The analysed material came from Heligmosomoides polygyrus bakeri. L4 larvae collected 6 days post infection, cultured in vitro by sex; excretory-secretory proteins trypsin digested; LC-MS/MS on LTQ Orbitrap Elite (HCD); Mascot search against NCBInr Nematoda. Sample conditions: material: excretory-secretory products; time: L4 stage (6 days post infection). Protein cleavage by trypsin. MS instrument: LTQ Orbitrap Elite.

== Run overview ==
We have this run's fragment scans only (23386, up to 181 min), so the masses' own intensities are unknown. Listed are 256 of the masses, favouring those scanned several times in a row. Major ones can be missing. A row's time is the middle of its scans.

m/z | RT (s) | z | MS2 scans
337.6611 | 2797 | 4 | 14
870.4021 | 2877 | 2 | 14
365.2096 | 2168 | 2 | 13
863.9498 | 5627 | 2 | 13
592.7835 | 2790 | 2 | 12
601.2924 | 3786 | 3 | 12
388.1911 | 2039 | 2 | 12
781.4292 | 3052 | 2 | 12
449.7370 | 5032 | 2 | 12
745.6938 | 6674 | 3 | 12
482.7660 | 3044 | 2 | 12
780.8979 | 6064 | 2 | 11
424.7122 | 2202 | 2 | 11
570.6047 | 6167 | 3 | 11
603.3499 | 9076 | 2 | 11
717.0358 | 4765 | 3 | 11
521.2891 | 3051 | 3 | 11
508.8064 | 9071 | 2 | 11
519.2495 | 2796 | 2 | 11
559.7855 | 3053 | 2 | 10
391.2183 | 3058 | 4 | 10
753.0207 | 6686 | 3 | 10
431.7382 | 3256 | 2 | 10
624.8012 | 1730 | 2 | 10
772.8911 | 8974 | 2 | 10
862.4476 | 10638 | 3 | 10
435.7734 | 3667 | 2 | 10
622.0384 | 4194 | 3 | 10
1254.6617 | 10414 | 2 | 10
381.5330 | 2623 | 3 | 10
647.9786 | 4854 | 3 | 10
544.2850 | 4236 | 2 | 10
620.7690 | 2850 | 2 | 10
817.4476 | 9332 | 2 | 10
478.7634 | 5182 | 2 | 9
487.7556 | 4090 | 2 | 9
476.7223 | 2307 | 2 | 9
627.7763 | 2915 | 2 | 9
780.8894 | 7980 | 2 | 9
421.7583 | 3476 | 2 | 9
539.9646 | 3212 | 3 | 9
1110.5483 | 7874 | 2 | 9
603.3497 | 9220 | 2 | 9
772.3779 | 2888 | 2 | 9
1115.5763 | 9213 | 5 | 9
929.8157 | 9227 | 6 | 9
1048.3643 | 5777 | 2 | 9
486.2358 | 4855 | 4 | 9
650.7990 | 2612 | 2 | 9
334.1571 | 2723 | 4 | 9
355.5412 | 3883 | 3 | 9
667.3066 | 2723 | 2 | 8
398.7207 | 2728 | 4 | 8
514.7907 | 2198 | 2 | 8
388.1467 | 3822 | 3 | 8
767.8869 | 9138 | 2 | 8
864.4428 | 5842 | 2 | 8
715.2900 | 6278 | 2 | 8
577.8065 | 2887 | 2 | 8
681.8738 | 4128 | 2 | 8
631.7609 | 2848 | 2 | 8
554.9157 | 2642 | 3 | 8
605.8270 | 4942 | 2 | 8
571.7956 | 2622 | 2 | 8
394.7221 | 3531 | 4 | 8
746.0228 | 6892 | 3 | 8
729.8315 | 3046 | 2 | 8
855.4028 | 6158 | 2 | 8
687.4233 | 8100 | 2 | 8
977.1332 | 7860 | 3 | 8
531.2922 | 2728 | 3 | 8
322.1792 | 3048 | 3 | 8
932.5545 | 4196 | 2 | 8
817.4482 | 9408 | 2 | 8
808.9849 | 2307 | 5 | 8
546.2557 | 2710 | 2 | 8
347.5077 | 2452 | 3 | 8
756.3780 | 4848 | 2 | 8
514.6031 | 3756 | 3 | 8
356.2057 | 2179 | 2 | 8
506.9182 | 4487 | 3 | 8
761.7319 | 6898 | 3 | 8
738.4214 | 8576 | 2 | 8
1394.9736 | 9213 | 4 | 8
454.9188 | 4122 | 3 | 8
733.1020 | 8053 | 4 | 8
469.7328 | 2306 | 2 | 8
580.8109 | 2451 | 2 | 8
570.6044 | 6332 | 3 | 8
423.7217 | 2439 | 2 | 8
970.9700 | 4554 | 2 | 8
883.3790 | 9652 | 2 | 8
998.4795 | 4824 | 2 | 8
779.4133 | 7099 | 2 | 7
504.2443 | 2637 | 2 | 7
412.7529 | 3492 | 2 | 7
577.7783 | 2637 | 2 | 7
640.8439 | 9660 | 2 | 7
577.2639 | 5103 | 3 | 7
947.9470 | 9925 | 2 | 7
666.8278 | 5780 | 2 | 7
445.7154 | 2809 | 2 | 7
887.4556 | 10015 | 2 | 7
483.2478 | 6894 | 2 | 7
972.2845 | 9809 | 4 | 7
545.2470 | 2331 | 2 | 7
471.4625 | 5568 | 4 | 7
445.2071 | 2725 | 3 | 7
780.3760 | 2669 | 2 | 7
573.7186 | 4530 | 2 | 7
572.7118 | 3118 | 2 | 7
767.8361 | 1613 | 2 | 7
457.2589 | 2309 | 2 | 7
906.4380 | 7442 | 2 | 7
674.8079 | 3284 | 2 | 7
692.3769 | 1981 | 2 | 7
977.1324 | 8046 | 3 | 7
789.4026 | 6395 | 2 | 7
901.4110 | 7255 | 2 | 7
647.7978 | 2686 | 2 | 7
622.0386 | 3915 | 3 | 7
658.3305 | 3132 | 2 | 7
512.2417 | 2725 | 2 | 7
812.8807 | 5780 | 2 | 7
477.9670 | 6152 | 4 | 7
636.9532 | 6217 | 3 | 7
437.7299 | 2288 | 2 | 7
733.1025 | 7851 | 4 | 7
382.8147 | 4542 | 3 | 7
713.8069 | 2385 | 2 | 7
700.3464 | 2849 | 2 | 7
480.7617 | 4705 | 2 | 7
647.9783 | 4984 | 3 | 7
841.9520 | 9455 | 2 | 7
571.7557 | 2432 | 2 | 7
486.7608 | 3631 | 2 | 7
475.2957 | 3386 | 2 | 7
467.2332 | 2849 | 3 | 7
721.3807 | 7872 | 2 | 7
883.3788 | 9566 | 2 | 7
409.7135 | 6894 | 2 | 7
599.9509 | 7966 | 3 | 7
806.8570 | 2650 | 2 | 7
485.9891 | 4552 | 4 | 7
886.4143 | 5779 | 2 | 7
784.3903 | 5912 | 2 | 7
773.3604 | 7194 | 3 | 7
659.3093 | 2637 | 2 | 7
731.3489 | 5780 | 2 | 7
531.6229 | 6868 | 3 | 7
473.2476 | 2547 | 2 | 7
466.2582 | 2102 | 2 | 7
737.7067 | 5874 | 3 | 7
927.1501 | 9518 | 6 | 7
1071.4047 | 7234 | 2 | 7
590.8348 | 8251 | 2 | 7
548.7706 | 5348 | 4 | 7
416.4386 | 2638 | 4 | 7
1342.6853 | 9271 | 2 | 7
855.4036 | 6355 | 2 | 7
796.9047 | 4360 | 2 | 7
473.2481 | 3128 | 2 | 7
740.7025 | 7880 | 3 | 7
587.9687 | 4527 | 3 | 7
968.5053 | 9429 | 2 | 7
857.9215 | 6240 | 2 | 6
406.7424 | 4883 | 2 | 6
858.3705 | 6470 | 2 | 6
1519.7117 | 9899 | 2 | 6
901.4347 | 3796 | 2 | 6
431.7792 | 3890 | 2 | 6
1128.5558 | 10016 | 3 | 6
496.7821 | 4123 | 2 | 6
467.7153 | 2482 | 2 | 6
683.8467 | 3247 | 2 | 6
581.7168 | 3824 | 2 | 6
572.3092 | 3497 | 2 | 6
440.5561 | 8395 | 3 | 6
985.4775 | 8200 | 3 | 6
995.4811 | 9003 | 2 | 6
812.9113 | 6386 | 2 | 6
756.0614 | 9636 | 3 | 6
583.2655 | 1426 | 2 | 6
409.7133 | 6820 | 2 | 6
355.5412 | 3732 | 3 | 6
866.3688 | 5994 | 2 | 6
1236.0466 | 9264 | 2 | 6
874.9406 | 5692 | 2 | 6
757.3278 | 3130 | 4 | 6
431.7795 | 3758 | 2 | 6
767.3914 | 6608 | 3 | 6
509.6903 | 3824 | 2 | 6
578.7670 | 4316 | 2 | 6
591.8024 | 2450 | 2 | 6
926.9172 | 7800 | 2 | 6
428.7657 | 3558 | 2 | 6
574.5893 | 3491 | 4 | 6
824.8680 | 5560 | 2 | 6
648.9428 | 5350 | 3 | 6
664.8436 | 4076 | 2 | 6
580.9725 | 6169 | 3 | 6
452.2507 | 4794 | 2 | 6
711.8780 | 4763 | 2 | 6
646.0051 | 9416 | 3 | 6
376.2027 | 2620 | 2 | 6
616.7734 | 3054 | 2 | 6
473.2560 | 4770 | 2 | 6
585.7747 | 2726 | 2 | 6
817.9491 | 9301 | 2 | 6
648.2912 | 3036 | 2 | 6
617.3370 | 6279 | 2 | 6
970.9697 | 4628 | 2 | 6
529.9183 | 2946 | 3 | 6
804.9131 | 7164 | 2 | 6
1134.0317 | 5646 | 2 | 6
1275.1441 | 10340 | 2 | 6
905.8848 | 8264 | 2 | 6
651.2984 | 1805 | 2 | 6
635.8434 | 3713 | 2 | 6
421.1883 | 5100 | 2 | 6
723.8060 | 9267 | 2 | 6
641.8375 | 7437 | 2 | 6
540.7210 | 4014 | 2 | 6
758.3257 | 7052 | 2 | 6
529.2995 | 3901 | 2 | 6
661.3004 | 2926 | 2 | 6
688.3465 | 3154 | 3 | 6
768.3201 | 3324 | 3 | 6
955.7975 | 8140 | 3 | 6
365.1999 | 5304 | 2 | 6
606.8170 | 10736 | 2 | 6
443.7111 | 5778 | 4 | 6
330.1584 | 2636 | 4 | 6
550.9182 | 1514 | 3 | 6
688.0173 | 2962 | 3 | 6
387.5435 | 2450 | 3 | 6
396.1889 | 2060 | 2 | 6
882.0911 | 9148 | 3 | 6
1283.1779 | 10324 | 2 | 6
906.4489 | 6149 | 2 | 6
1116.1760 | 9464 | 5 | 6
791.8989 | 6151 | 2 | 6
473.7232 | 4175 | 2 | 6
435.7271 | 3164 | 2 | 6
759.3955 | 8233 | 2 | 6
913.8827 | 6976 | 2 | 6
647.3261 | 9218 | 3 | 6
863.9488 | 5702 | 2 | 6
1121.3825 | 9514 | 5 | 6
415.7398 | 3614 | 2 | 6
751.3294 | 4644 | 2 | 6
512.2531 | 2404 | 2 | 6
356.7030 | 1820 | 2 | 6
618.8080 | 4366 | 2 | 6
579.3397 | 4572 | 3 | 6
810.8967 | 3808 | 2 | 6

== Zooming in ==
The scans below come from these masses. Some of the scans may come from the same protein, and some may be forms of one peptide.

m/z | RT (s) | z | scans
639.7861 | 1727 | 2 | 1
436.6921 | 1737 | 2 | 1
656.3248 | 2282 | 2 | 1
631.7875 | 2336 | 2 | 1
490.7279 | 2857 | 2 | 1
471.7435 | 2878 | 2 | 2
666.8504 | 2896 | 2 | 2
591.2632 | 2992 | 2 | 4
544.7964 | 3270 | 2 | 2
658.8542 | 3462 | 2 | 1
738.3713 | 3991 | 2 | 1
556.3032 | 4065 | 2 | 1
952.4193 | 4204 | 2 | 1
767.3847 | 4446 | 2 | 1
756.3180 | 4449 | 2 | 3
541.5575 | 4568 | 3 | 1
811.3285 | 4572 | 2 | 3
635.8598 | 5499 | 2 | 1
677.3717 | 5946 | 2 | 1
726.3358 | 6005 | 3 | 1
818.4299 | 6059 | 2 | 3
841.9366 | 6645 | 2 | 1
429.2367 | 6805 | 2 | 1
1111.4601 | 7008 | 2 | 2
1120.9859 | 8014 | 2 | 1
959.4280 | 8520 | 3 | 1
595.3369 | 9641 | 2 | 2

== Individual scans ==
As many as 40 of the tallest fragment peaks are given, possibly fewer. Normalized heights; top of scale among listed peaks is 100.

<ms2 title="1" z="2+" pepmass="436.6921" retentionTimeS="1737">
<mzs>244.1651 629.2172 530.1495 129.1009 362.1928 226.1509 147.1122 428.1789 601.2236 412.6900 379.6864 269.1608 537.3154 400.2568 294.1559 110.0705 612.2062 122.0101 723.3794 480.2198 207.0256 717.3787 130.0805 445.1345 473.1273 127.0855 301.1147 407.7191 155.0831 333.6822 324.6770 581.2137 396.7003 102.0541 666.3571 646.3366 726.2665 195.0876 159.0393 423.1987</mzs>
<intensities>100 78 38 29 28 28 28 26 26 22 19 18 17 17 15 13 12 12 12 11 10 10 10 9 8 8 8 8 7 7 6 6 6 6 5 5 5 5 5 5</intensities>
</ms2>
First choice: C(+45.99)GEHGVPK
Probability: 0.99
Source protein: CVNH domain-containing protein (HPBE_LOCUS6989, A0A3P7X8M9)
Annotated peaks: 244.1651 = y2, 629.2172 = b6, 530.1495 = b5, 129.1009 = y1-18, 362.1928 = y7^2, 147.1122 = y1, 428.1789 = parent-17^2, 601.2236 = a6, 269.1608 = y5^2, 537.3154 = y5, 400.2568 = y4, 294.1559 = internal HGV, 110.0705 = imm. H, 122.0101 = a1, 723.3794 = y7, 207.0256 = b2, 445.1345 = a4, 473.1273 = b4, 333.6822 = y6^2, 324.6770 = y6-18^2, 102.0541 = imm. E, 666.3571 = y6, 726.2665 = b7, 195.0876 = internal HG, 423.1987 = internal EHGV

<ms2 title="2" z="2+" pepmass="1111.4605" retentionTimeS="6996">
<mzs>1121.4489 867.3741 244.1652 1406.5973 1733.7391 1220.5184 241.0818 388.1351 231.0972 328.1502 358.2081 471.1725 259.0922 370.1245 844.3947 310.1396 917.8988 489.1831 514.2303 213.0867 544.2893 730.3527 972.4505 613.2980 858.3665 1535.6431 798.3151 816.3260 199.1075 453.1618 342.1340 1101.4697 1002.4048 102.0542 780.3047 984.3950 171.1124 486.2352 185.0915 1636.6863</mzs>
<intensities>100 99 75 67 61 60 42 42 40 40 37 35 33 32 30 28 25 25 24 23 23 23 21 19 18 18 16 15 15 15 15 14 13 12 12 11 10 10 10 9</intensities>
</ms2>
First choice: not identified

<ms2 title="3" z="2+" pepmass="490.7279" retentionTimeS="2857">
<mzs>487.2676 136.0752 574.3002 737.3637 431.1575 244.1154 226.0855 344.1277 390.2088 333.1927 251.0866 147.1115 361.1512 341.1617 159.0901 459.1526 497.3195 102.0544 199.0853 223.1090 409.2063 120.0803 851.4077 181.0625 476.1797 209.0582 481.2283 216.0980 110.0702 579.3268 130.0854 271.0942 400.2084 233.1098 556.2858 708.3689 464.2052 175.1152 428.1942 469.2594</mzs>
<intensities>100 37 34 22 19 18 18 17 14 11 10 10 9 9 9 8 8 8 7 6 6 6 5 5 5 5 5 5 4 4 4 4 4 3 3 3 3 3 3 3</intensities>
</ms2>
First choice: ENYSPGWK
Probability: 0.99
Source protein: proline--tRNA ligase (HPBE_LOCUS5599, A0A3P7XHK6)
Annotated peaks: 487.2676 = y4, 136.0752 = imm. Y, 574.3002 = y5, 737.3637 = y6, 226.0855 = b2-18, 333.1927 = y2, 147.1115 = y1, 341.1617 = internal PGW, 159.0901 = imm. W, 102.0544 = a1, 851.4077 = y7, 476.1797 = b4-18, 216.0980 = a2, 130.0854 = y1-17, 556.2858 = y5-18, 428.1942 = internal SPGW, 469.2594 = y4-18

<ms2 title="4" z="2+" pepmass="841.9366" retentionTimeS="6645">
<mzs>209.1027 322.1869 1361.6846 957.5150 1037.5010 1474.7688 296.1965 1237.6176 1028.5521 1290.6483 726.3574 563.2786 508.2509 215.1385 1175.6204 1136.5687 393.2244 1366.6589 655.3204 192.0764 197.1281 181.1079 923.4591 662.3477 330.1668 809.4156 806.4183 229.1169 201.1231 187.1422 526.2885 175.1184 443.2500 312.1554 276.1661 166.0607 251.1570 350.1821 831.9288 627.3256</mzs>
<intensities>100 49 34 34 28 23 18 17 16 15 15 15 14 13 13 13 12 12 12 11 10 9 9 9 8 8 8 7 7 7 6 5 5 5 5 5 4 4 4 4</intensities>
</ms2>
First choice: AHIADFAPEVAWVTR
Probability: 0.99
Source protein: proline--tRNA ligase (HPBE_LOCUS5599, A0A3P7XHK6)
Annotated peaks: 209.1027 = b2, 322.1869 = b3, 1361.6846 = y12, 957.5150 = y8, 1474.7688 = y13, 1028.5521 = y9, 1290.6483 = y11, 726.3574 = b7, 508.2509 = b5, 1175.6204 = y10, 393.2244 = b4, 655.3204 = b6, 181.1079 = a2, 806.4183 = y14^2, 229.1169 = internal EV, 201.1231 = internal VT, 175.1184 = y1, 276.1661 = y2, 627.3256 = a6

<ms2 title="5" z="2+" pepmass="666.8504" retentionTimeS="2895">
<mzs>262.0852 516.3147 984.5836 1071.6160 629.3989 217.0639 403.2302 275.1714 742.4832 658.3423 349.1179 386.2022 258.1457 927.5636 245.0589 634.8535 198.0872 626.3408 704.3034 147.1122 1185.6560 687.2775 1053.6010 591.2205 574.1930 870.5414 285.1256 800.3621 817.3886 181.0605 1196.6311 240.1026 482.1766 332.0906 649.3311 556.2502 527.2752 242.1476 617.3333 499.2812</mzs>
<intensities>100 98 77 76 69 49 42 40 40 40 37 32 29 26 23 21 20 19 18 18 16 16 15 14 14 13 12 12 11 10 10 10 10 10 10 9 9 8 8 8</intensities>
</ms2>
First choice: M(+15.99)NSGGQIILQQK
Probability: 0.99
Source protein: CVNH domain-containing protein (HPBE_LOCUS6989, A0A3P7X8M9)
Annotated peaks: 262.0852 = b2, 516.3147 = y4, 984.5836 = y9, 1071.6160 = y10, 629.3989 = y5, 403.2302 = y3, 275.1714 = y2, 742.4832 = y6, 658.3423 = parent-17^2, 349.1179 = b3, 386.2022 = y3-17, 258.1457 = y2-17, 927.5636 = y8, 245.0589 = b2-17, 634.8535 = parent-64^2, 198.0872 = b2-64, 704.3034 = b7, 147.1122 = y1, 1185.6560 = y11, 687.2775 = b7-17, 1053.6010 = y10-18, 591.2205 = b6, 574.1930 = b6-17, 870.5414 = y7, 800.3621 = b8-17, 817.3886 = b8, 332.0906 = b3-17

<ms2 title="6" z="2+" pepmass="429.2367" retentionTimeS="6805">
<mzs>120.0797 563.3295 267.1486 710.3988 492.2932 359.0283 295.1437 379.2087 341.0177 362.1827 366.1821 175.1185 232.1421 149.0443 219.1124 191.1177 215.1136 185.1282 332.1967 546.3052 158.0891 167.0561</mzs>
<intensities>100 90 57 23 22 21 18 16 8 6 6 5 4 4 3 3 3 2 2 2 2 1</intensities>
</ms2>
First choice: FFALFGR
Probability: 0.99
Source protein: proline--tRNA ligase (HPBE_LOCUS5599, A0A3P7XHK6)
Annotated peaks: 120.0797 = imm. F, 563.3295 = y5, 267.1486 = a2, 710.3988 = y6, 492.2932 = y4, 295.1437 = b2, 379.2087 = y3, 362.1827 = y3-17, 366.1821 = b3, 175.1185 = y1, 232.1421 = y2, 219.1124 = internal FA, 191.1177 = internal FA-28, 215.1136 = y2-17, 185.1282 = internal AL, 332.1967 = internal FAL, 546.3052 = y5-17

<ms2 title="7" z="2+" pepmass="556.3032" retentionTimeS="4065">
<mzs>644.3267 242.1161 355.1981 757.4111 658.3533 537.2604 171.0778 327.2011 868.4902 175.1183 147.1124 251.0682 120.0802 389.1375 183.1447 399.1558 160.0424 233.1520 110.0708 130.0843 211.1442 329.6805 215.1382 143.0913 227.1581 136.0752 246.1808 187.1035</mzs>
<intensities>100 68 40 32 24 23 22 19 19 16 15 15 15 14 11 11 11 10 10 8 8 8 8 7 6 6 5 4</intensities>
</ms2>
First choice: (+26.02)-SGALIPDGEVK
Probability: 0.90
Source protein: CVNH domain-containing protein (HPBE_LOCUS6989, A0A3P7X8M9)
Annotated peaks: 644.3267 = y6, 242.1161 = b3, 355.1981 = b4, 757.4111 = y7, 171.0778 = b2, 327.2011 = a4, 147.1124 = y1, 130.0843 = y1-17, 211.1442 = internal IP, 246.1808 = y2

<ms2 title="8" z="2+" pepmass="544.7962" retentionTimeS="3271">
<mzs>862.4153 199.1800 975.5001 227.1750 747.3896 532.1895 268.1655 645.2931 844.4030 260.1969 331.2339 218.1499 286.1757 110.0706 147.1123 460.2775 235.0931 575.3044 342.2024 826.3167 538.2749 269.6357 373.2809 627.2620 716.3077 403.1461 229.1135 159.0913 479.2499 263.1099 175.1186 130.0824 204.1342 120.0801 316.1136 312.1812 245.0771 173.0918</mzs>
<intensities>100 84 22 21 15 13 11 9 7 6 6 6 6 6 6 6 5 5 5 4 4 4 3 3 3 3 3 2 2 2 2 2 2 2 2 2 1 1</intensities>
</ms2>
First choice: IIDTADEIAK
Probability: 0.99
Source protein: proline--tRNA ligase (HPBE_LOCUS5599, A0A3P7XHK6)
Annotated peaks: 862.4153 = y8, 199.1800 = a2, 975.5001 = y9, 227.1750 = b2, 747.3896 = y7, 844.4030 = y8-18, 331.2339 = y3, 218.1499 = y2, 147.1123 = y1, 460.2775 = y4, 575.3044 = y5, 342.2024 = b3, 403.1461 = internal DTAD, 479.2499 = y9-18^2, 316.1136 = internal ADE, 245.0771 = internal DE, 173.0918 = internal TA

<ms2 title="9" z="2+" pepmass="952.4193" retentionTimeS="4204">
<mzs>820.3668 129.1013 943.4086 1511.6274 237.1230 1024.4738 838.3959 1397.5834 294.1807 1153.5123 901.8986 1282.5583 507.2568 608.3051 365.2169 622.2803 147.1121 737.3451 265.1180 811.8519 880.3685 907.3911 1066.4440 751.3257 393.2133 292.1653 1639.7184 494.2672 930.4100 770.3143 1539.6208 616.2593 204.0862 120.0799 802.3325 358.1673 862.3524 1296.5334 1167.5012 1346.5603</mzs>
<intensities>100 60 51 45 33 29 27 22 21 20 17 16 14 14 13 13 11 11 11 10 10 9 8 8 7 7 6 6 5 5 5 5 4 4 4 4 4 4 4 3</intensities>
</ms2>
First choice: TYKNDEEWTENEAFK
Probability: 0.99
Source protein: CVNH domain-containing protein (HPBE_LOCUS6989, A0A3P7X8M9)
Annotated peaks: 820.3668 = y13^2, 129.1013 = y1-18, 943.4086 = parent-18^2, 1511.6274 = y12, 237.1230 = a2, 1024.4738 = y8, 838.3959 = y7, 1397.5834 = y11, 294.1807 = y2, 1153.5123 = y9, 901.8986 = y14^2, 1282.5583 = y10, 507.2568 = b4, 608.3051 = y5, 365.2169 = y3, 622.2803 = b5, 147.1121 = y1, 737.3451 = y6, 265.1180 = b2, 811.8519 = y13-17^2, 880.3685 = b7, 1066.4440 = b8, 751.3257 = b6, 393.2133 = b3, 292.1653 = internal YK, 1639.7184 = y13, 494.2672 = y4, 770.3143 = b12^2, 1539.6208 = b12, 120.0799 = imm. F, 862.3524 = b7-18, 1296.5334 = b10, 1167.5012 = b9

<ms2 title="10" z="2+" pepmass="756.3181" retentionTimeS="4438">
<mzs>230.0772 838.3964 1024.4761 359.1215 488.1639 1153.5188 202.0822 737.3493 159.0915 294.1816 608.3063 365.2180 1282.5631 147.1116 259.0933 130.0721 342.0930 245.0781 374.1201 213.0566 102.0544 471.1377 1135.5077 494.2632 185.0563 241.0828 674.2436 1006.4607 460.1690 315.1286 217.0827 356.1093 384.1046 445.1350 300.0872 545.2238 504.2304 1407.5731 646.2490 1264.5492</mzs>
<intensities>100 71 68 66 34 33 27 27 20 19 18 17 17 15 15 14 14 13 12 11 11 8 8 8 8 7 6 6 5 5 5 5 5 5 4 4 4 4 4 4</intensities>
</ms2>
Relative to scan 9, this peptide measures about 392.20 Da lighter. The peaks in common include that scan's y3, y4, y5, y6, y7, y8, y9 and y10. Moved by the same mass: scan 9's b5 to 230.0772 (b2 here), b6 to 359.1215 (b3 here), b7 to 488.1639 (b4 here), b8 to 674.2436 (b5 here).
First choice: NDEEWTENEAFK
Probability: 0.99
Source protein: CVNH domain-containing protein (HPBE_LOCUS6989, A0A3P7X8M9)
Annotated peaks: 230.0772 = b2, 838.3964 = y7, 1024.4761 = y8, 359.1215 = b3, 488.1639 = b4, 1153.5188 = y9, 202.0822 = a2, 737.3493 = y6, 159.0915 = imm. W, 294.1816 = y2, 608.3063 = y5, 365.2180 = y3, 1282.5631 = y10, 147.1116 = y1, 259.0933 = internal EE, 342.0930 = b3-17, 245.0781 = internal DE, 374.1201 = internal DEE, 102.0544 = imm. E, 471.1377 = b4-17, 1135.5077 = y9-18, 494.2632 = y4, 241.0828 = internal EE-18, 674.2436 = b5, 1006.4607 = y8-18, 460.1690 = a4, 315.1286 = internal NEA, 217.0827 = internal DE-28, 356.1093 = internal DEE-18, 504.2304 = y8-17^2, 646.2490 = a5, 1264.5492 = y10-18

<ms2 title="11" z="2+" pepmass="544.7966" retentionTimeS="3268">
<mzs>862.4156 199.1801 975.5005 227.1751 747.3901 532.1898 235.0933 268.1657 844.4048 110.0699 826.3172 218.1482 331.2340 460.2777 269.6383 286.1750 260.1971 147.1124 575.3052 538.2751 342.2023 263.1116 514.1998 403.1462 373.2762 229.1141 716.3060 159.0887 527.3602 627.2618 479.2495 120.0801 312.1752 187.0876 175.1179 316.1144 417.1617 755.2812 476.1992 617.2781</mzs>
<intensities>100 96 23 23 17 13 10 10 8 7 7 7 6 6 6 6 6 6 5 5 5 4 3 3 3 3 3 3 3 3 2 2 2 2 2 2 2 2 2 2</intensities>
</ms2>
The same precursor as scan 8 and at about the same time. The peaks in common include that scan's y1, y2, y3, y4, y5, y7, y8 and y9.
First choice: IIDTADEIAK
Probability: 0.99
Source protein: proline--tRNA ligase (HPBE_LOCUS5599, A0A3P7XHK6)
Annotated peaks: 862.4156 = y8, 199.1801 = a2, 975.5005 = y9, 227.1751 = b2, 747.3901 = y7, 844.4048 = y8-18, 218.1482 = y2, 331.2340 = y3, 460.2777 = y4, 147.1124 = y1, 575.3052 = y5, 342.2023 = b3, 403.1462 = internal DTAD, 479.2495 = y9-18^2, 316.1144 = internal ADE, 417.1617 = internal TADE

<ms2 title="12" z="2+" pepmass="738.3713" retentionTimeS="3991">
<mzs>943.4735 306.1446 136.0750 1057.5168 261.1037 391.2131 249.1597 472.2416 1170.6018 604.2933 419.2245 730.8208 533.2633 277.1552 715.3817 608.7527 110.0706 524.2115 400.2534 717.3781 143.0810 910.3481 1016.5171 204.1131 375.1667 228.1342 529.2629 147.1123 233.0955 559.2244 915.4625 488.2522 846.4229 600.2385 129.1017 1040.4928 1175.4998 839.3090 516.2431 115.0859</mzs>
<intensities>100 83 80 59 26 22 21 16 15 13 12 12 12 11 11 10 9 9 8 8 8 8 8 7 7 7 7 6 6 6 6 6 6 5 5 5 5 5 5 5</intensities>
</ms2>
First choice: AAYINPELAQEEK
Probability: 0.99
Source protein: Stress-induced-phosphoprotein 1 (A0A183GEK3)
Annotated peaks: 943.4735 = b9, 306.1446 = b3, 136.0750 = imm. Y, 1057.5168 = y9, 249.1597 = internal YI-28, 472.2416 = y8^2, 1170.6018 = y10, 604.2933 = y5, 419.2245 = b4, 533.2633 = b5, 277.1552 = internal YI, 717.3781 = y6, 143.0810 = b2, 228.1342 = internal IN, 529.2629 = y9^2, 147.1123 = y1, 488.2522 = internal YINP, 846.4229 = y7, 129.1017 = y1-18, 1040.4928 = y9-17, 516.2431 = b5-17, 115.0859 = a2

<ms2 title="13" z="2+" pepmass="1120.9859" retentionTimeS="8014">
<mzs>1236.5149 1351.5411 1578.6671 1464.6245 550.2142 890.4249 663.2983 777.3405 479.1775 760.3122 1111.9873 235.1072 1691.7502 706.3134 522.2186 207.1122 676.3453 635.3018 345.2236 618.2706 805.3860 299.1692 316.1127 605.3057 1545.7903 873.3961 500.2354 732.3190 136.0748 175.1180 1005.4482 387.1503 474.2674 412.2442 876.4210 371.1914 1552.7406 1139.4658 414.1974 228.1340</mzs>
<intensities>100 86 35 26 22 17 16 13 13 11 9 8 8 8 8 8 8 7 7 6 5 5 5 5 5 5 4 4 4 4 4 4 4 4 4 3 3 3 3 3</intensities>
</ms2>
First choice: AYEDALNIDPC(+45.99)NAEAMEGLR
Probability: 0.99
Source protein: Stress-induced-phosphoprotein 1 (A0A183GEK3)
Annotated peaks: 1236.5149 = y11, 1351.5411 = y12, 1578.6671 = y14, 1464.6245 = y13, 550.2142 = b5, 890.4249 = b8, 663.2983 = b6, 777.3405 = b7, 479.1775 = b4, 760.3122 = b7-17, 1111.9873 = parent-18^2, 235.1072 = b2, 1691.7502 = y15, 522.2186 = a5, 207.1122 = a2, 676.3453 = y6, 635.3018 = a6, 345.2236 = y3, 805.3860 = y7, 299.1692 = internal ALN, 316.1127 = internal EDA, 605.3057 = y5, 873.3961 = b8-17, 136.0748 = imm. Y, 175.1180 = y1, 1005.4482 = b9, 474.2674 = y4, 876.4210 = y8, 1139.4658 = y10, 414.1974 = internal DALN, 228.1340 = internal LN

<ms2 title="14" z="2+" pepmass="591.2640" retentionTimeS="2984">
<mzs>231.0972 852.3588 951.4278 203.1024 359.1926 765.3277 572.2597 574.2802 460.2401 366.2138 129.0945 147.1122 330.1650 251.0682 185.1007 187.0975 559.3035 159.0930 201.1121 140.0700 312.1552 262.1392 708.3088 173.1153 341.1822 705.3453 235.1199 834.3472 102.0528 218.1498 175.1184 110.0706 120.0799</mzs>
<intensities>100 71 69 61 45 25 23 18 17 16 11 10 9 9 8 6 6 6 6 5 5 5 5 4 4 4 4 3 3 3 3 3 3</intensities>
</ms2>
First choice: TEVSGC(+45.99)VTPDK
Probability: 0.99
Source protein: CVNH domain-containing protein (HPBE_LOCUS6989, A0A3P7X8M9)
Annotated peaks: 231.0972 = b2, 852.3588 = y8, 951.4278 = y9, 203.1024 = a2, 359.1926 = y3, 765.3277 = y7, 460.2401 = y4, 147.1122 = y1, 330.1650 = b3, 559.3035 = y5, 312.1552 = b3-18, 262.1392 = y2, 708.3088 = y6, 341.1822 = y3-18, 834.3472 = y8-18

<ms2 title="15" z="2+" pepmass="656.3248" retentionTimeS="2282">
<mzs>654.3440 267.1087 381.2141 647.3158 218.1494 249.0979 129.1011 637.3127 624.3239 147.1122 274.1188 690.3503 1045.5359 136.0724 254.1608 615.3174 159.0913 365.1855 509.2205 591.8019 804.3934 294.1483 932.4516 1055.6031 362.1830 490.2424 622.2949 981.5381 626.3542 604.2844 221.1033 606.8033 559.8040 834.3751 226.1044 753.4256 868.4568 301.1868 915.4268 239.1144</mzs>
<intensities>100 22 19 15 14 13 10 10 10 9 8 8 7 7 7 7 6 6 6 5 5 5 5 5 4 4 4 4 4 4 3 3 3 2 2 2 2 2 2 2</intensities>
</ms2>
First choice: EHLQNPDIAM(+15.99)K
Probability: 0.99
Source protein: Stress-induced-phosphoprotein 1 (A0A183GEK3)
Annotated peaks: 267.1087 = b2, 647.3158 = parent-18^2, 249.0979 = b2-18, 129.1011 = y1-18, 624.3239 = parent-64^2, 147.1122 = y1, 690.3503 = y6, 1045.5359 = y9, 365.1855 = y3, 591.8019 = y10^2, 804.3934 = y7, 294.1483 = y2, 932.4516 = y8, 362.1830 = b3-18, 490.2424 = b4-18, 622.2949 = b5, 981.5381 = y9-64, 626.3542 = y6-64, 604.2844 = b5-18, 559.8040 = y10-64^2, 834.3751 = b7, 868.4568 = y8-64, 301.1868 = y3-64, 915.4268 = y8-17, 239.1144 = a2

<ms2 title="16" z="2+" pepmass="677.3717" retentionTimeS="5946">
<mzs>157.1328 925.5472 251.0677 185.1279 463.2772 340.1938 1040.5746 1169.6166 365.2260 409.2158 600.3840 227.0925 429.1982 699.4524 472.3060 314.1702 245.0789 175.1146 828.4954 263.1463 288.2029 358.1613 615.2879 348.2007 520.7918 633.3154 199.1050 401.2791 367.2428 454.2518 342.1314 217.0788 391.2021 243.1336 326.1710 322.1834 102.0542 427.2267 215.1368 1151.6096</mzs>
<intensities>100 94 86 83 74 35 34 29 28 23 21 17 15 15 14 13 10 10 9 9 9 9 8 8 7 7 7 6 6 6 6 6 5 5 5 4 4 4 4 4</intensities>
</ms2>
First choice: ALEDPEVQAILR
Probability: 0.99
Source protein: Stress-induced-phosphoprotein 1 (A0A183GEK3)
Annotated peaks: 157.1328 = a2, 925.5472 = y8, 185.1279 = b2, 463.2772 = y8^2, 1040.5746 = y9, 1169.6166 = y10, 600.3840 = y5, 429.1982 = b4, 699.4524 = y6, 314.1702 = b3, 245.0789 = internal ED, 828.4954 = y7, 288.2029 = y2, 358.1613 = internal LED, 520.7918 = y9^2, 342.1314 = internal EDP, 243.1336 = internal LE, 326.1710 = internal PEV, 102.0542 = imm. E, 1151.6096 = y10-18

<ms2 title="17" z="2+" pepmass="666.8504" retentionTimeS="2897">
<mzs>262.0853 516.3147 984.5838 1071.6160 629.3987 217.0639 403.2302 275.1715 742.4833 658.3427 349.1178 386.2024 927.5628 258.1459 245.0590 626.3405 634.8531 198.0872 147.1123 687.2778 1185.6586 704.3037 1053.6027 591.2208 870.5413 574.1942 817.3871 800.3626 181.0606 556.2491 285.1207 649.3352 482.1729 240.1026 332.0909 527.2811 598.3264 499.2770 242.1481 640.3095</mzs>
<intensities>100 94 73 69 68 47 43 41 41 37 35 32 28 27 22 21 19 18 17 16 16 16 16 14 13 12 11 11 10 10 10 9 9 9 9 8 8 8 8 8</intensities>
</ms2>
Same precursor as scan 5 and at about the same time. Shared peaks include scan 5's y4, y5, y6, y7, y8, y9, y10 and y11.
First choice: M(+15.99)NSGGQIILQQK
Probability: 0.99
Source protein: CVNH domain-containing protein (HPBE_LOCUS6989, A0A3P7X8M9)
Annotated peaks: 262.0853 = b2, 516.3147 = y4, 984.5838 = y9, 1071.6160 = y10, 629.3987 = y5, 403.2302 = y3, 275.1715 = y2, 742.4833 = y6, 658.3427 = parent-17^2, 349.1178 = b3, 386.2024 = y3-17, 927.5628 = y8, 258.1459 = y2-17, 245.0590 = b2-17, 634.8531 = parent-64^2, 198.0872 = b2-64, 147.1123 = y1, 687.2778 = b7-17, 1185.6586 = y11, 704.3037 = b7, 1053.6027 = y10-18, 591.2208 = b6, 870.5413 = y7, 574.1942 = b6-17, 817.3871 = b8, 800.3626 = b8-17, 285.1207 = b3-64, 332.0909 = b3-17, 242.1481 = internal QI, 640.3095 = b7-64

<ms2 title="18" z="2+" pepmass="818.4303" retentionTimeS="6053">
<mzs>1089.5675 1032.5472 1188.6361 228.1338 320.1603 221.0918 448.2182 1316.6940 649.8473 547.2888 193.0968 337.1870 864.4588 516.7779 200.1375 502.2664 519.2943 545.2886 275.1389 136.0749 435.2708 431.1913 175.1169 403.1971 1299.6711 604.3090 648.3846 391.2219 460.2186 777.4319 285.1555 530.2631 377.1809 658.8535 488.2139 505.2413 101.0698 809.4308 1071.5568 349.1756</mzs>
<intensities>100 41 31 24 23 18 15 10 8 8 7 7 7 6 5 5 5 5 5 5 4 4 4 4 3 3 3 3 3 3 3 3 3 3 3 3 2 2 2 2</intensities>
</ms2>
First choice: GYVQVGPASENVFLR
Probability: 0.75
Annotated peaks: 1089.5675 = y10, 1032.5472 = y9, 1188.6361 = y11, 228.1338 = internal VQ, 320.1603 = b3, 221.0918 = b2, 448.2182 = b4, 1316.6940 = y12, 649.8473 = y12-18^2, 547.2888 = b5, 193.0968 = a2, 864.4588 = y7, 516.7779 = y9^2, 200.1375 = internal VQ-28, 519.2943 = a5, 545.2886 = y10^2, 136.0749 = imm. Y, 435.2708 = y3, 431.1913 = b4-17, 175.1169 = y1, 1299.6711 = y12-17, 604.3090 = b6, 648.3846 = y5, 777.4319 = y6, 285.1555 = internal QVG, 530.2631 = b5-17, 658.8535 = y12^2, 101.0698 = imm. Q, 1071.5568 = y10-18

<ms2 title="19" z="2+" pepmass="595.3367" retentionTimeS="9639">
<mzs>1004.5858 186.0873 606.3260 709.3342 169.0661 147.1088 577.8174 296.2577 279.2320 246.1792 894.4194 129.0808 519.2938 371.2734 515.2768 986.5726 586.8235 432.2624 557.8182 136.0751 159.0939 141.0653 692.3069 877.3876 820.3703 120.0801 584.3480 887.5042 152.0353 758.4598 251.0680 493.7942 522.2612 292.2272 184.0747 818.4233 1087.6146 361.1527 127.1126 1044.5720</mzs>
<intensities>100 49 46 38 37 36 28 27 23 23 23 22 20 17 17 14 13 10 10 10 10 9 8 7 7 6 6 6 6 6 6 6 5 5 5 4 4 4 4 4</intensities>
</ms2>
First choice: unidentified

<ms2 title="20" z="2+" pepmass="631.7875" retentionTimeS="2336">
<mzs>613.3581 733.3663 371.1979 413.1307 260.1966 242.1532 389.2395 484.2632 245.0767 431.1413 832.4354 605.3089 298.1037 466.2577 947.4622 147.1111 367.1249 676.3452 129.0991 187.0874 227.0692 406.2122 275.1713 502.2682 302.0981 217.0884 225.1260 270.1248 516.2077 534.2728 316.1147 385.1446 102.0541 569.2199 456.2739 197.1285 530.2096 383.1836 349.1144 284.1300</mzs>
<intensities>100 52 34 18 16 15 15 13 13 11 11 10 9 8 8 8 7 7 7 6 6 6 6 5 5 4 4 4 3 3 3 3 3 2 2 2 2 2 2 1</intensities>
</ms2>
First choice: EDADVGAAQMGAK
Probability: 0.99
Source protein: proline--tRNA ligase (HPBE_LOCUS5599, A0A3P7XHK6)
Annotated peaks: 733.3663 = y8, 413.1307 = b4-18, 245.0767 = b2, 431.1413 = b4, 832.4354 = y9, 605.3089 = y6, 298.1037 = b3-18, 947.4622 = y10, 147.1111 = y1, 676.3452 = y7, 227.0692 = b2-18, 406.2122 = y4, 275.1713 = y3, 302.0981 = internal DAD, 534.2728 = y5, 316.1147 = b3, 102.0541 = a1, 569.2199 = b6-18, 530.2096 = b5

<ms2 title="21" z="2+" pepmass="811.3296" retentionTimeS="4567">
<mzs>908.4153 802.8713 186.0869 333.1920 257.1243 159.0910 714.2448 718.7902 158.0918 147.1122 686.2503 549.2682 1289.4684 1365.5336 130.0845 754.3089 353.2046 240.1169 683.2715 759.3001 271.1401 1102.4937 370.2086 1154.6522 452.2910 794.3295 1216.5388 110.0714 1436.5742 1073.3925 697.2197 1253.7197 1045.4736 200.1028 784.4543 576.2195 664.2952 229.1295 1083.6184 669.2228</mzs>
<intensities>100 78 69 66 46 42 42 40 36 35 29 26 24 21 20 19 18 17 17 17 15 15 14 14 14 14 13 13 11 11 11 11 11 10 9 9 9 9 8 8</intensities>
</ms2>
First choice: NAAC(+45.99)NGHPFDSEWK
Probability: 0.99
Source protein: CVNH domain-containing protein (HPBE_LOCUS6989, A0A3P7X8M9)
Annotated peaks: 908.4153 = y7, 186.0869 = b2, 333.1920 = y2, 257.1243 = b3, 159.0910 = imm. W, 714.2448 = b7, 718.7902 = y12^2, 158.0918 = a2, 147.1122 = y1, 686.2503 = a7, 549.2682 = y4, 1289.4684 = b12, 1365.5336 = y11, 130.0845 = y1-17, 754.3089 = y13^2, 683.2715 = y11^2, 1102.4937 = y9, 794.3295 = y6-17, 1216.5388 = y10, 110.0714 = imm. H, 1436.5742 = y12, 1073.3925 = b10, 697.2197 = b7-17, 1045.4736 = y8, 664.2952 = y5, 229.1295 = a3

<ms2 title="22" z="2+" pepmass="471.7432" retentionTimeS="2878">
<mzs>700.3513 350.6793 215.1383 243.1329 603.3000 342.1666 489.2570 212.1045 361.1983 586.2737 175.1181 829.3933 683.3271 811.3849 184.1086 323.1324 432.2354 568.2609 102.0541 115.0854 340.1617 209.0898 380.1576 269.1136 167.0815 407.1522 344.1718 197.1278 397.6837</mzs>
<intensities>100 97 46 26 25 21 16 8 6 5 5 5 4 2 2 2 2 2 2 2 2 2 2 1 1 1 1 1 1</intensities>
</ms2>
First choice: IEPNGAWR
Probability: 0.99
Source protein: CVNH domain-containing protein (HPBE_LOCUS6989, A0A3P7X8M9)
Annotated peaks: 700.3513 = y6, 350.6793 = y6^2, 215.1383 = a2, 243.1329 = b2, 603.3000 = y5, 342.1666 = y6-17^2, 489.2570 = y4, 212.1045 = internal PN, 361.1983 = y2, 586.2737 = y5-17, 175.1181 = y1, 829.3933 = y7, 683.3271 = y6-17, 811.3849 = y7-18, 184.1086 = internal PN-28, 432.2354 = y3, 102.0541 = imm. E, 340.1617 = internal PNGA, 344.1718 = y2-17

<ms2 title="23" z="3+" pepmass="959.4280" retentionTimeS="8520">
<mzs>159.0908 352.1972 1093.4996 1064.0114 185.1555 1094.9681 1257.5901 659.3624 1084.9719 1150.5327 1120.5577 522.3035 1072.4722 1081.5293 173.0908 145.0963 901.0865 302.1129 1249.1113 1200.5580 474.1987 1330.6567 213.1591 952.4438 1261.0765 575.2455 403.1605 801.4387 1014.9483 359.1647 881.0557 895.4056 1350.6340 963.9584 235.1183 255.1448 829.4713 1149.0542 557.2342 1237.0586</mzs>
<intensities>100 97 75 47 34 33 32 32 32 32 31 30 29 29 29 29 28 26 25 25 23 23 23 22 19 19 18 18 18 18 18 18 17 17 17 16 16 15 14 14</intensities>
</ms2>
First choice: no confident match

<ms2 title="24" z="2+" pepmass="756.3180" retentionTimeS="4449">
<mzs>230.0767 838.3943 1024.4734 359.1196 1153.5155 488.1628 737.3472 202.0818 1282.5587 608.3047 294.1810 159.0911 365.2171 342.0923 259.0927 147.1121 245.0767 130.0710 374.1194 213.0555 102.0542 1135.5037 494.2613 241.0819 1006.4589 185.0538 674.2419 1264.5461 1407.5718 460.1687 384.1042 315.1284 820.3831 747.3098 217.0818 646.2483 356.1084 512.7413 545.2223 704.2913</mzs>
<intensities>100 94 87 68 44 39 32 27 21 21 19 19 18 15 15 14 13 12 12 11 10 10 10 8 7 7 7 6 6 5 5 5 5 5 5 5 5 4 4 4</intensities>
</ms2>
Same precursor as scan 10 and at about the same time. Shared peaks include scan 10's y3, y4, y5, y6, y7, y8, y9 and y10.
First choice: NDEEWTENEAFK
Probability: 0.99
Source protein: CVNH domain-containing protein (HPBE_LOCUS6989, A0A3P7X8M9)
Annotated peaks: 230.0767 = b2, 838.3943 = y7, 1024.4734 = y8, 359.1196 = b3, 1153.5155 = y9, 488.1628 = b4, 737.3472 = y6, 202.0818 = a2, 1282.5587 = y10, 608.3047 = y5, 294.1810 = y2, 159.0911 = imm. W, 365.2171 = y3, 342.0923 = b3-17, 259.0927 = internal EE, 147.1121 = y1, 245.0767 = internal DE, 374.1194 = internal DEE, 102.0542 = imm. E, 1135.5037 = y9-18, 494.2613 = y4, 241.0819 = internal EE-18, 1006.4589 = y8-18, 674.2419 = b5, 1264.5461 = y10-18, 460.1687 = a4, 315.1284 = internal NEA, 820.3831 = y7-18, 747.3098 = parent-18^2, 217.0818 = internal DE-28, 646.2483 = a5, 356.1084 = internal DEE-18, 512.7413 = y8^2

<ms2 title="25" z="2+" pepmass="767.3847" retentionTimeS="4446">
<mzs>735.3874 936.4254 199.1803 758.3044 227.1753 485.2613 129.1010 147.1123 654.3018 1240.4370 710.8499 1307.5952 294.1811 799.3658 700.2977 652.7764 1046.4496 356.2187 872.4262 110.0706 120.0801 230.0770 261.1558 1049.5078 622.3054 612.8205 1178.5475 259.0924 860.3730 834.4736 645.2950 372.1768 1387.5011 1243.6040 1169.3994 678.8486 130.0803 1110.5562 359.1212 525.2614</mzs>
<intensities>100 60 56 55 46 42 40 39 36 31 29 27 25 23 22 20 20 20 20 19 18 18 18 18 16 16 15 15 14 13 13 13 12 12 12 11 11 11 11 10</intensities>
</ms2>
First choice: LLEEIHVEM(+15.99)YNK
Probability: 0.99
Source protein: proline--tRNA ligase (HPBE_LOCUS5599, A0A3P7XHK6)
Annotated peaks: 735.3874 = parent-64^2, 936.4254 = y7, 199.1803 = a2, 227.1753 = b2, 485.2613 = b4, 129.1010 = y1-18, 147.1123 = y1, 654.3018 = y10^2, 710.8499 = y11^2, 1307.5952 = y10, 799.3658 = y6, 700.2977 = y5, 356.2187 = b3, 872.4262 = y7-64, 110.0706 = imm. H, 261.1558 = y2, 1049.5078 = y8, 622.3054 = y10-64^2, 1178.5475 = y9, 259.0924 = internal EE, 834.4736 = b7, 645.2950 = y10-18^2, 372.1768 = internal LEE, 1243.6040 = y10-64, 678.8486 = y11-64^2, 1110.5562 = b9, 525.2614 = y8^2

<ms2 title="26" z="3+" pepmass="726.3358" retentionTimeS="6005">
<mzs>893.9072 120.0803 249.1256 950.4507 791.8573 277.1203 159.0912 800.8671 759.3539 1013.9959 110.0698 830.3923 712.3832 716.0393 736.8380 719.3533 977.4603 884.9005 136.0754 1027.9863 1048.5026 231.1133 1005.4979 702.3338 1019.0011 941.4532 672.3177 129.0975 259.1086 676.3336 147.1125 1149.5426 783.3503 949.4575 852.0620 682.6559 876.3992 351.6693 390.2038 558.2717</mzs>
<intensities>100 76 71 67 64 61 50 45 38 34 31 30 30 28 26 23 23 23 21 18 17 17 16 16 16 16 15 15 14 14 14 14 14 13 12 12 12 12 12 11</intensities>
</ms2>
First choice: EFLWQEGHTAFAGPEEAEK at M+1
Probability: 0.99
Source protein: proline--tRNA ligase (HPBE_LOCUS5599, A0A3P7XHK6)
Annotated peaks: 893.9072 = y16^2, 120.0803 = imm. F, 249.1256 = a2, 950.4507 = y17^2, 791.8573 = y15-18^2, 277.1203 = b2, 159.0912 = imm. W, 800.8671 = y15^2, 759.3539 = y7, 110.0698 = imm. H, 830.3923 = y8, 736.8380 = y14^2, 977.4603 = y9, 884.9005 = y16-18^2, 1048.5026 = y10, 702.3338 = y6, 941.4532 = y17-18^2, 672.3177 = y13^2, 259.1086 = b2-18, 147.1125 = y1, 1149.5426 = y11, 351.6693 = y6^2, 390.2038 = b3, 558.2717 = b4-18

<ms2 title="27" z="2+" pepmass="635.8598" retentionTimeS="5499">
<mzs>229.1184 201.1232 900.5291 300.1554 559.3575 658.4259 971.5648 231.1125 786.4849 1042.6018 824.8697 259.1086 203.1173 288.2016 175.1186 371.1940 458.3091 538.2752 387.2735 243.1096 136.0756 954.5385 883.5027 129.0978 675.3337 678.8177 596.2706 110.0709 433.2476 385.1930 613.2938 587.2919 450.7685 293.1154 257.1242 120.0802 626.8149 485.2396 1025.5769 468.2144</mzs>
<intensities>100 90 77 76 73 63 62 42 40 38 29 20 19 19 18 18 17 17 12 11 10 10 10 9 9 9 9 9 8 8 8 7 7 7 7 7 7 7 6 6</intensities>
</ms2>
First choice: DLAANQVTAVLR
Probability: 0.99
Source protein: proline--tRNA ligase (HPBE_LOCUS5599, A0A3P7XHK6)
Annotated peaks: 229.1184 = b2, 201.1232 = a2, 900.5291 = y8, 300.1554 = b3, 559.3575 = y5, 658.4259 = y6, 971.5648 = y9, 786.4849 = y7, 1042.6018 = y10, 288.2016 = y2, 175.1186 = y1, 371.1940 = b4, 458.3091 = y4, 387.2735 = y3, 243.1096 = internal NQ, 954.5385 = y9-17, 883.5027 = y8-17, 596.2706 = b6-17, 613.2938 = b6, 450.7685 = y8^2, 257.1242 = internal AAN, 485.2396 = b5, 1025.5769 = y10-17, 468.2144 = b5-17

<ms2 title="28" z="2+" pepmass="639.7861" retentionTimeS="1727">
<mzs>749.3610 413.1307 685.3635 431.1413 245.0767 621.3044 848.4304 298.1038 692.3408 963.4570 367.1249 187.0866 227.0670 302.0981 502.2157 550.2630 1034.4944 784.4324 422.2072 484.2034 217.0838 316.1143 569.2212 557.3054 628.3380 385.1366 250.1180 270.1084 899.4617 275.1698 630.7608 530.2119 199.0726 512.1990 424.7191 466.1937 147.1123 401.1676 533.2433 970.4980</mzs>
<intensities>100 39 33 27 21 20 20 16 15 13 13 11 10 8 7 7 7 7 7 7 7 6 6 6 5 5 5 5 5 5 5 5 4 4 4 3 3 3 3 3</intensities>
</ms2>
Against scan 20, this peptide measures about 16.00 Da heavier. The peaks in common include scan 20's b2, b3, b4, b5, y1 and y3. Moved by the same mass: that scan's y4 to 422.2072, y5 to 550.2630, y6 to 621.3044, y7 to 692.3408, y8 to 749.3610.
First choice: EDADVGAAQM(+15.99)GAK
Probability: 0.99
Source protein: proline--tRNA ligase (HPBE_LOCUS5599, A0A3P7XHK6)
Annotated peaks: 749.3610 = y8, 413.1307 = b4-18, 685.3635 = y8-64, 431.1413 = b4, 245.0767 = b2, 621.3044 = y6, 848.4304 = y9, 298.1038 = b3-18, 692.3408 = y7, 963.4570 = y10, 227.0670 = b2-18, 302.0981 = internal DAD, 502.2157 = a5, 550.2630 = y5, 1034.4944 = y11, 784.4324 = y9-64, 422.2072 = y4, 217.0838 = a2, 316.1143 = b3, 569.2212 = b6-18, 557.3054 = y6-64, 628.3380 = y7-64, 899.4617 = y10-64, 275.1698 = y3, 530.2119 = b5, 512.1990 = b5-18, 424.7191 = y9^2, 147.1123 = y1, 401.1676 = internal DADV, 533.2433 = y5-17, 970.4980 = y11-64

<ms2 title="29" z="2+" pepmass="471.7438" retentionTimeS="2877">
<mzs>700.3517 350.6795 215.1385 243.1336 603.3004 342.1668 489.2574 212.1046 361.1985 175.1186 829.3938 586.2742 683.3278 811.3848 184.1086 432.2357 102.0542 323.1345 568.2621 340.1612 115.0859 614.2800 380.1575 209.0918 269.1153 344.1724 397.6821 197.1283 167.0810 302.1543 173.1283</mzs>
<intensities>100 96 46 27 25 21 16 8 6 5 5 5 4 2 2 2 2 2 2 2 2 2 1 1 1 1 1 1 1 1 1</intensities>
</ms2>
Same precursor as scan 22 and at about the same time. Shared peaks include scan 22's y1, y2, y3, y4, y5, y6, y6^2 and y7.
First choice: IEPNGAWR
Probability: 0.99
Source protein: CVNH domain-containing protein (HPBE_LOCUS6989, A0A3P7X8M9)
Annotated peaks: 700.3517 = y6, 350.6795 = y6^2, 215.1385 = a2, 243.1336 = b2, 603.3004 = y5, 342.1668 = y6-17^2, 489.2574 = y4, 212.1046 = internal PN, 361.1985 = y2, 175.1186 = y1, 829.3938 = y7, 586.2742 = y5-17, 683.3278 = y6-17, 811.3848 = y7-18, 184.1086 = internal PN-28, 432.2357 = y3, 102.0542 = imm. E, 340.1612 = internal PNGA, 344.1724 = y2-17, 302.1543 = y5^2

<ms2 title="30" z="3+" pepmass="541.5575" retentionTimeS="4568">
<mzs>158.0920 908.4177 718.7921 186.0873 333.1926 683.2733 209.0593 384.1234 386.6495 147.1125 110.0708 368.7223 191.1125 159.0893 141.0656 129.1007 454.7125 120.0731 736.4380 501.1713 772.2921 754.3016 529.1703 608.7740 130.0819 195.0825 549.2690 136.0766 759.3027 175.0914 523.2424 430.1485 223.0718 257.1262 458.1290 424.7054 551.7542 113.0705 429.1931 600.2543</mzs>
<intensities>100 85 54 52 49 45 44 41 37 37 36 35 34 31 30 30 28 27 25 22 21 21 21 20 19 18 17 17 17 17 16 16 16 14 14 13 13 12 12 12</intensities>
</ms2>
First choice: NAAC(+45.99)NGHPFDSEWK at M+1
Probability: 0.99
Source protein: CVNH domain-containing protein (HPBE_LOCUS6989, A0A3P7X8M9)
Annotated peaks: 158.0920 = a2, 908.4177 = y7, 718.7921 = y12^2, 186.0873 = b2, 333.1926 = y2, 683.2733 = y11^2, 147.1125 = y1, 110.0708 = imm. H, 454.7125 = y7^2, 608.7740 = y10^2, 549.2690 = y4, 523.2424 = y8^2, 257.1262 = b3, 458.1290 = internal C(+45.99)NGH, 551.7542 = y9^2

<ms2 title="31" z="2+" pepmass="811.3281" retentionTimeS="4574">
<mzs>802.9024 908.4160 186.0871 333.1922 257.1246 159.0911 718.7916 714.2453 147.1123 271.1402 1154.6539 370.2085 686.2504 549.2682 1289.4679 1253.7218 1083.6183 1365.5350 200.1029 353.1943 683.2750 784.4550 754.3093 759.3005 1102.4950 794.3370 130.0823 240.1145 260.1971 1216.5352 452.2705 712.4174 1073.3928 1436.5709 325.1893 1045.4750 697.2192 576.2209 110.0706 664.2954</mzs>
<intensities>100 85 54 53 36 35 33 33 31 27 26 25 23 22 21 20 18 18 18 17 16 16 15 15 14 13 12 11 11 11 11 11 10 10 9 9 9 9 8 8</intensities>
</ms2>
The same precursor as scan 21 and at about the same time. The peaks in common include scan 21's y8, y9, y10, y11, y11^2, y12, y12^2 and y13^2.
First choice: NAAC(+45.99)NGHPFDSEWK
Probability: 0.99
Source protein: CVNH domain-containing protein (HPBE_LOCUS6989, A0A3P7X8M9)
Annotated peaks: 908.4160 = y7, 186.0871 = b2, 333.1922 = y2, 257.1246 = b3, 159.0911 = imm. W, 718.7916 = y12^2, 714.2453 = b7, 147.1123 = y1, 686.2504 = a7, 549.2682 = y4, 1289.4679 = b12, 1365.5350 = y11, 683.2750 = y11^2, 754.3093 = y13^2, 1102.4950 = y9, 794.3370 = y6-17, 1216.5352 = y10, 1073.3928 = b10, 1436.5709 = y12, 1045.4750 = y8, 697.2192 = b7-17, 110.0706 = imm. H, 664.2954 = y5

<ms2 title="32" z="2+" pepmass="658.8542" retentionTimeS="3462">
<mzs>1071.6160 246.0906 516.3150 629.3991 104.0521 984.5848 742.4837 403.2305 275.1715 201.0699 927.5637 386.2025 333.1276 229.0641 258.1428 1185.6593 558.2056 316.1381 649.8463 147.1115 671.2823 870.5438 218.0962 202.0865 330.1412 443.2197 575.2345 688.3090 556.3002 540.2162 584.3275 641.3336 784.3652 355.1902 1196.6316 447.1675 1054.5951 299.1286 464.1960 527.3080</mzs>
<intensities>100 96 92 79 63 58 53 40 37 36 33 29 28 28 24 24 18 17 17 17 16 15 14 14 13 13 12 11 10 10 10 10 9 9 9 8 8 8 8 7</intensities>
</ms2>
Against scan 5, the neutral mass is about 15.99 Da lighter. Recurring here: that scan's y4, y5, y6, y7, y8, y9, y10 and y11. Shifted by that mass: that scan's b2 to 246.0906, b7 to 688.3090.
First choice: MNSGGQIILQQK
Probability: 0.99
Source protein: CVNH domain-containing protein (HPBE_LOCUS6989, A0A3P7X8M9)
Annotated peaks: 1071.6160 = y10, 246.0906 = b2, 516.3150 = y4, 629.3991 = y5, 104.0521 = imm. M, 984.5848 = y9, 742.4837 = y6, 403.2305 = y3, 275.1715 = y2, 927.5637 = y8, 386.2025 = y3-17, 229.0641 = b2-17, 258.1428 = y2-17, 1185.6593 = y11, 649.8463 = parent-18^2, 147.1115 = y1, 671.2823 = b7-17, 870.5438 = y7, 218.0962 = a2, 330.1412 = internal SGGQ, 688.3090 = b7, 584.3275 = y11-18^2, 784.3652 = b8-17, 447.1675 = b5, 1054.5951 = y10-17, 527.3080 = y10-18^2

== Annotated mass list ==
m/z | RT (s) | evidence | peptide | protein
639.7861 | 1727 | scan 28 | EDADVGAAQM(+15.99)GAK | proline--tRNA ligase (A0A3P7XHK6)
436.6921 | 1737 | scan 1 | C(+45.99)GEHGVPK | CVNH domain-containing protein (A0A3P7X8M9)
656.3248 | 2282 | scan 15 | EHLQNPDIAM(+15.99)K | Stress-induced-phosphoprotein 1 (A0A183GEK3)
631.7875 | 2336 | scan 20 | EDADVGAAQMGAK | proline--tRNA ligase (A0A3P7XHK6)
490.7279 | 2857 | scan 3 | ENYSPGWK | proline--tRNA ligase (A0A3P7XHK6)
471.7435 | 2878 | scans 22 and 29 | IEPNGAWR | CVNH domain-containing protein (A0A3P7X8M9)
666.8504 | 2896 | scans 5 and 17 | M(+15.99)NSGGQIILQQK | CVNH domain-containing protein (A0A3P7X8M9)
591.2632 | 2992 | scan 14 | TEVSGC(+45.99)VTPDK | CVNH domain-containing protein (A0A3P7X8M9)
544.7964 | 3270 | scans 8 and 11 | IIDTADEIAK | proline--tRNA ligase (A0A3P7XHK6)
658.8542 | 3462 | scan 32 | MNSGGQIILQQK | CVNH domain-containing protein (A0A3P7X8M9)
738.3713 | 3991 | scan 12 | AAYINPELAQEEK | Stress-induced-phosphoprotein 1 (A0A183GEK3)
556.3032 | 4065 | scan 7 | (+26.02)-SGALIPDGEVK | CVNH domain-containing protein (A0A3P7X8M9)
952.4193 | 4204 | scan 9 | TYKNDEEWTENEAFK | CVNH domain-containing protein (A0A3P7X8M9)
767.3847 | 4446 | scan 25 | LLEEIHVEM(+15.99)YNK | proline--tRNA ligase (A0A3P7XHK6)
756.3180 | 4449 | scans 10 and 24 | NDEEWTENEAFK | CVNH domain-containing protein (A0A3P7X8M9)
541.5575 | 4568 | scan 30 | NAAC(+45.99)NGHPFDSEWK at M+1 | CVNH domain-containing protein (A0A3P7X8M9)
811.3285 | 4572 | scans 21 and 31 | NAAC(+45.99)NGHPFDSEWK | CVNH domain-containing protein (A0A3P7X8M9)
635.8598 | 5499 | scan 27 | DLAANQVTAVLR | proline--tRNA ligase (A0A3P7XHK6)
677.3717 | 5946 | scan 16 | ALEDPEVQAILR | Stress-induced-phosphoprotein 1 (A0A183GEK3)
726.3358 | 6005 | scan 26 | EFLWQEGHTAFAGPEEAEK at M+1 | proline--tRNA ligase (A0A3P7XHK6)
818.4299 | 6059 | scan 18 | GYVQVGPASENVFLR (uncertain) | -
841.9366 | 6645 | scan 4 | AHIADFAPEVAWVTR | proline--tRNA ligase (A0A3P7XHK6)
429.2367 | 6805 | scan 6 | FFALFGR | proline--tRNA ligase (A0A3P7XHK6)
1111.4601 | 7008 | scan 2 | not assigned | -
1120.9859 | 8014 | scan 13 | AYEDALNIDPC(+45.99)NAEAMEGLR | Stress-induced-phosphoprotein 1 (A0A183GEK3)
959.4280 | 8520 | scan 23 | not assigned | -
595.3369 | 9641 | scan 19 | not assigned | -

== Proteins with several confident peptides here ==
- Scans 1, 5, 7, 9, 10, 14, 17, 21, 22, 24, 29, 30, 31 and 32: 8 peptides of CVNH domain-containing protein (HPBE_LOCUS6989, A0A3P7X8M9). These scans cover residues 22-36, 41-59, 78-89, 93-106, 114-121 and 129-139 of its 184 residues.
- Scans 3, 4, 6, 8, 11, 20, 25, 26, 27 and 28: 8 peptides of proline--tRNA ligase (HPBE_LOCUS5599, A0A3P7XHK6). These scans cover residues 152-166, 226-244, 377-386, 401-408, 421-432, 452-463, 512-524 and 552-558 of its 560 residues.
- Scans 12, 13, 15 and 16: 4 peptides of Stress-induced-phosphoprotein 1 (A0A183GEK3). These scans cover residues 92-104, 190-209, 226-237 and 257-267 of its 280 residues.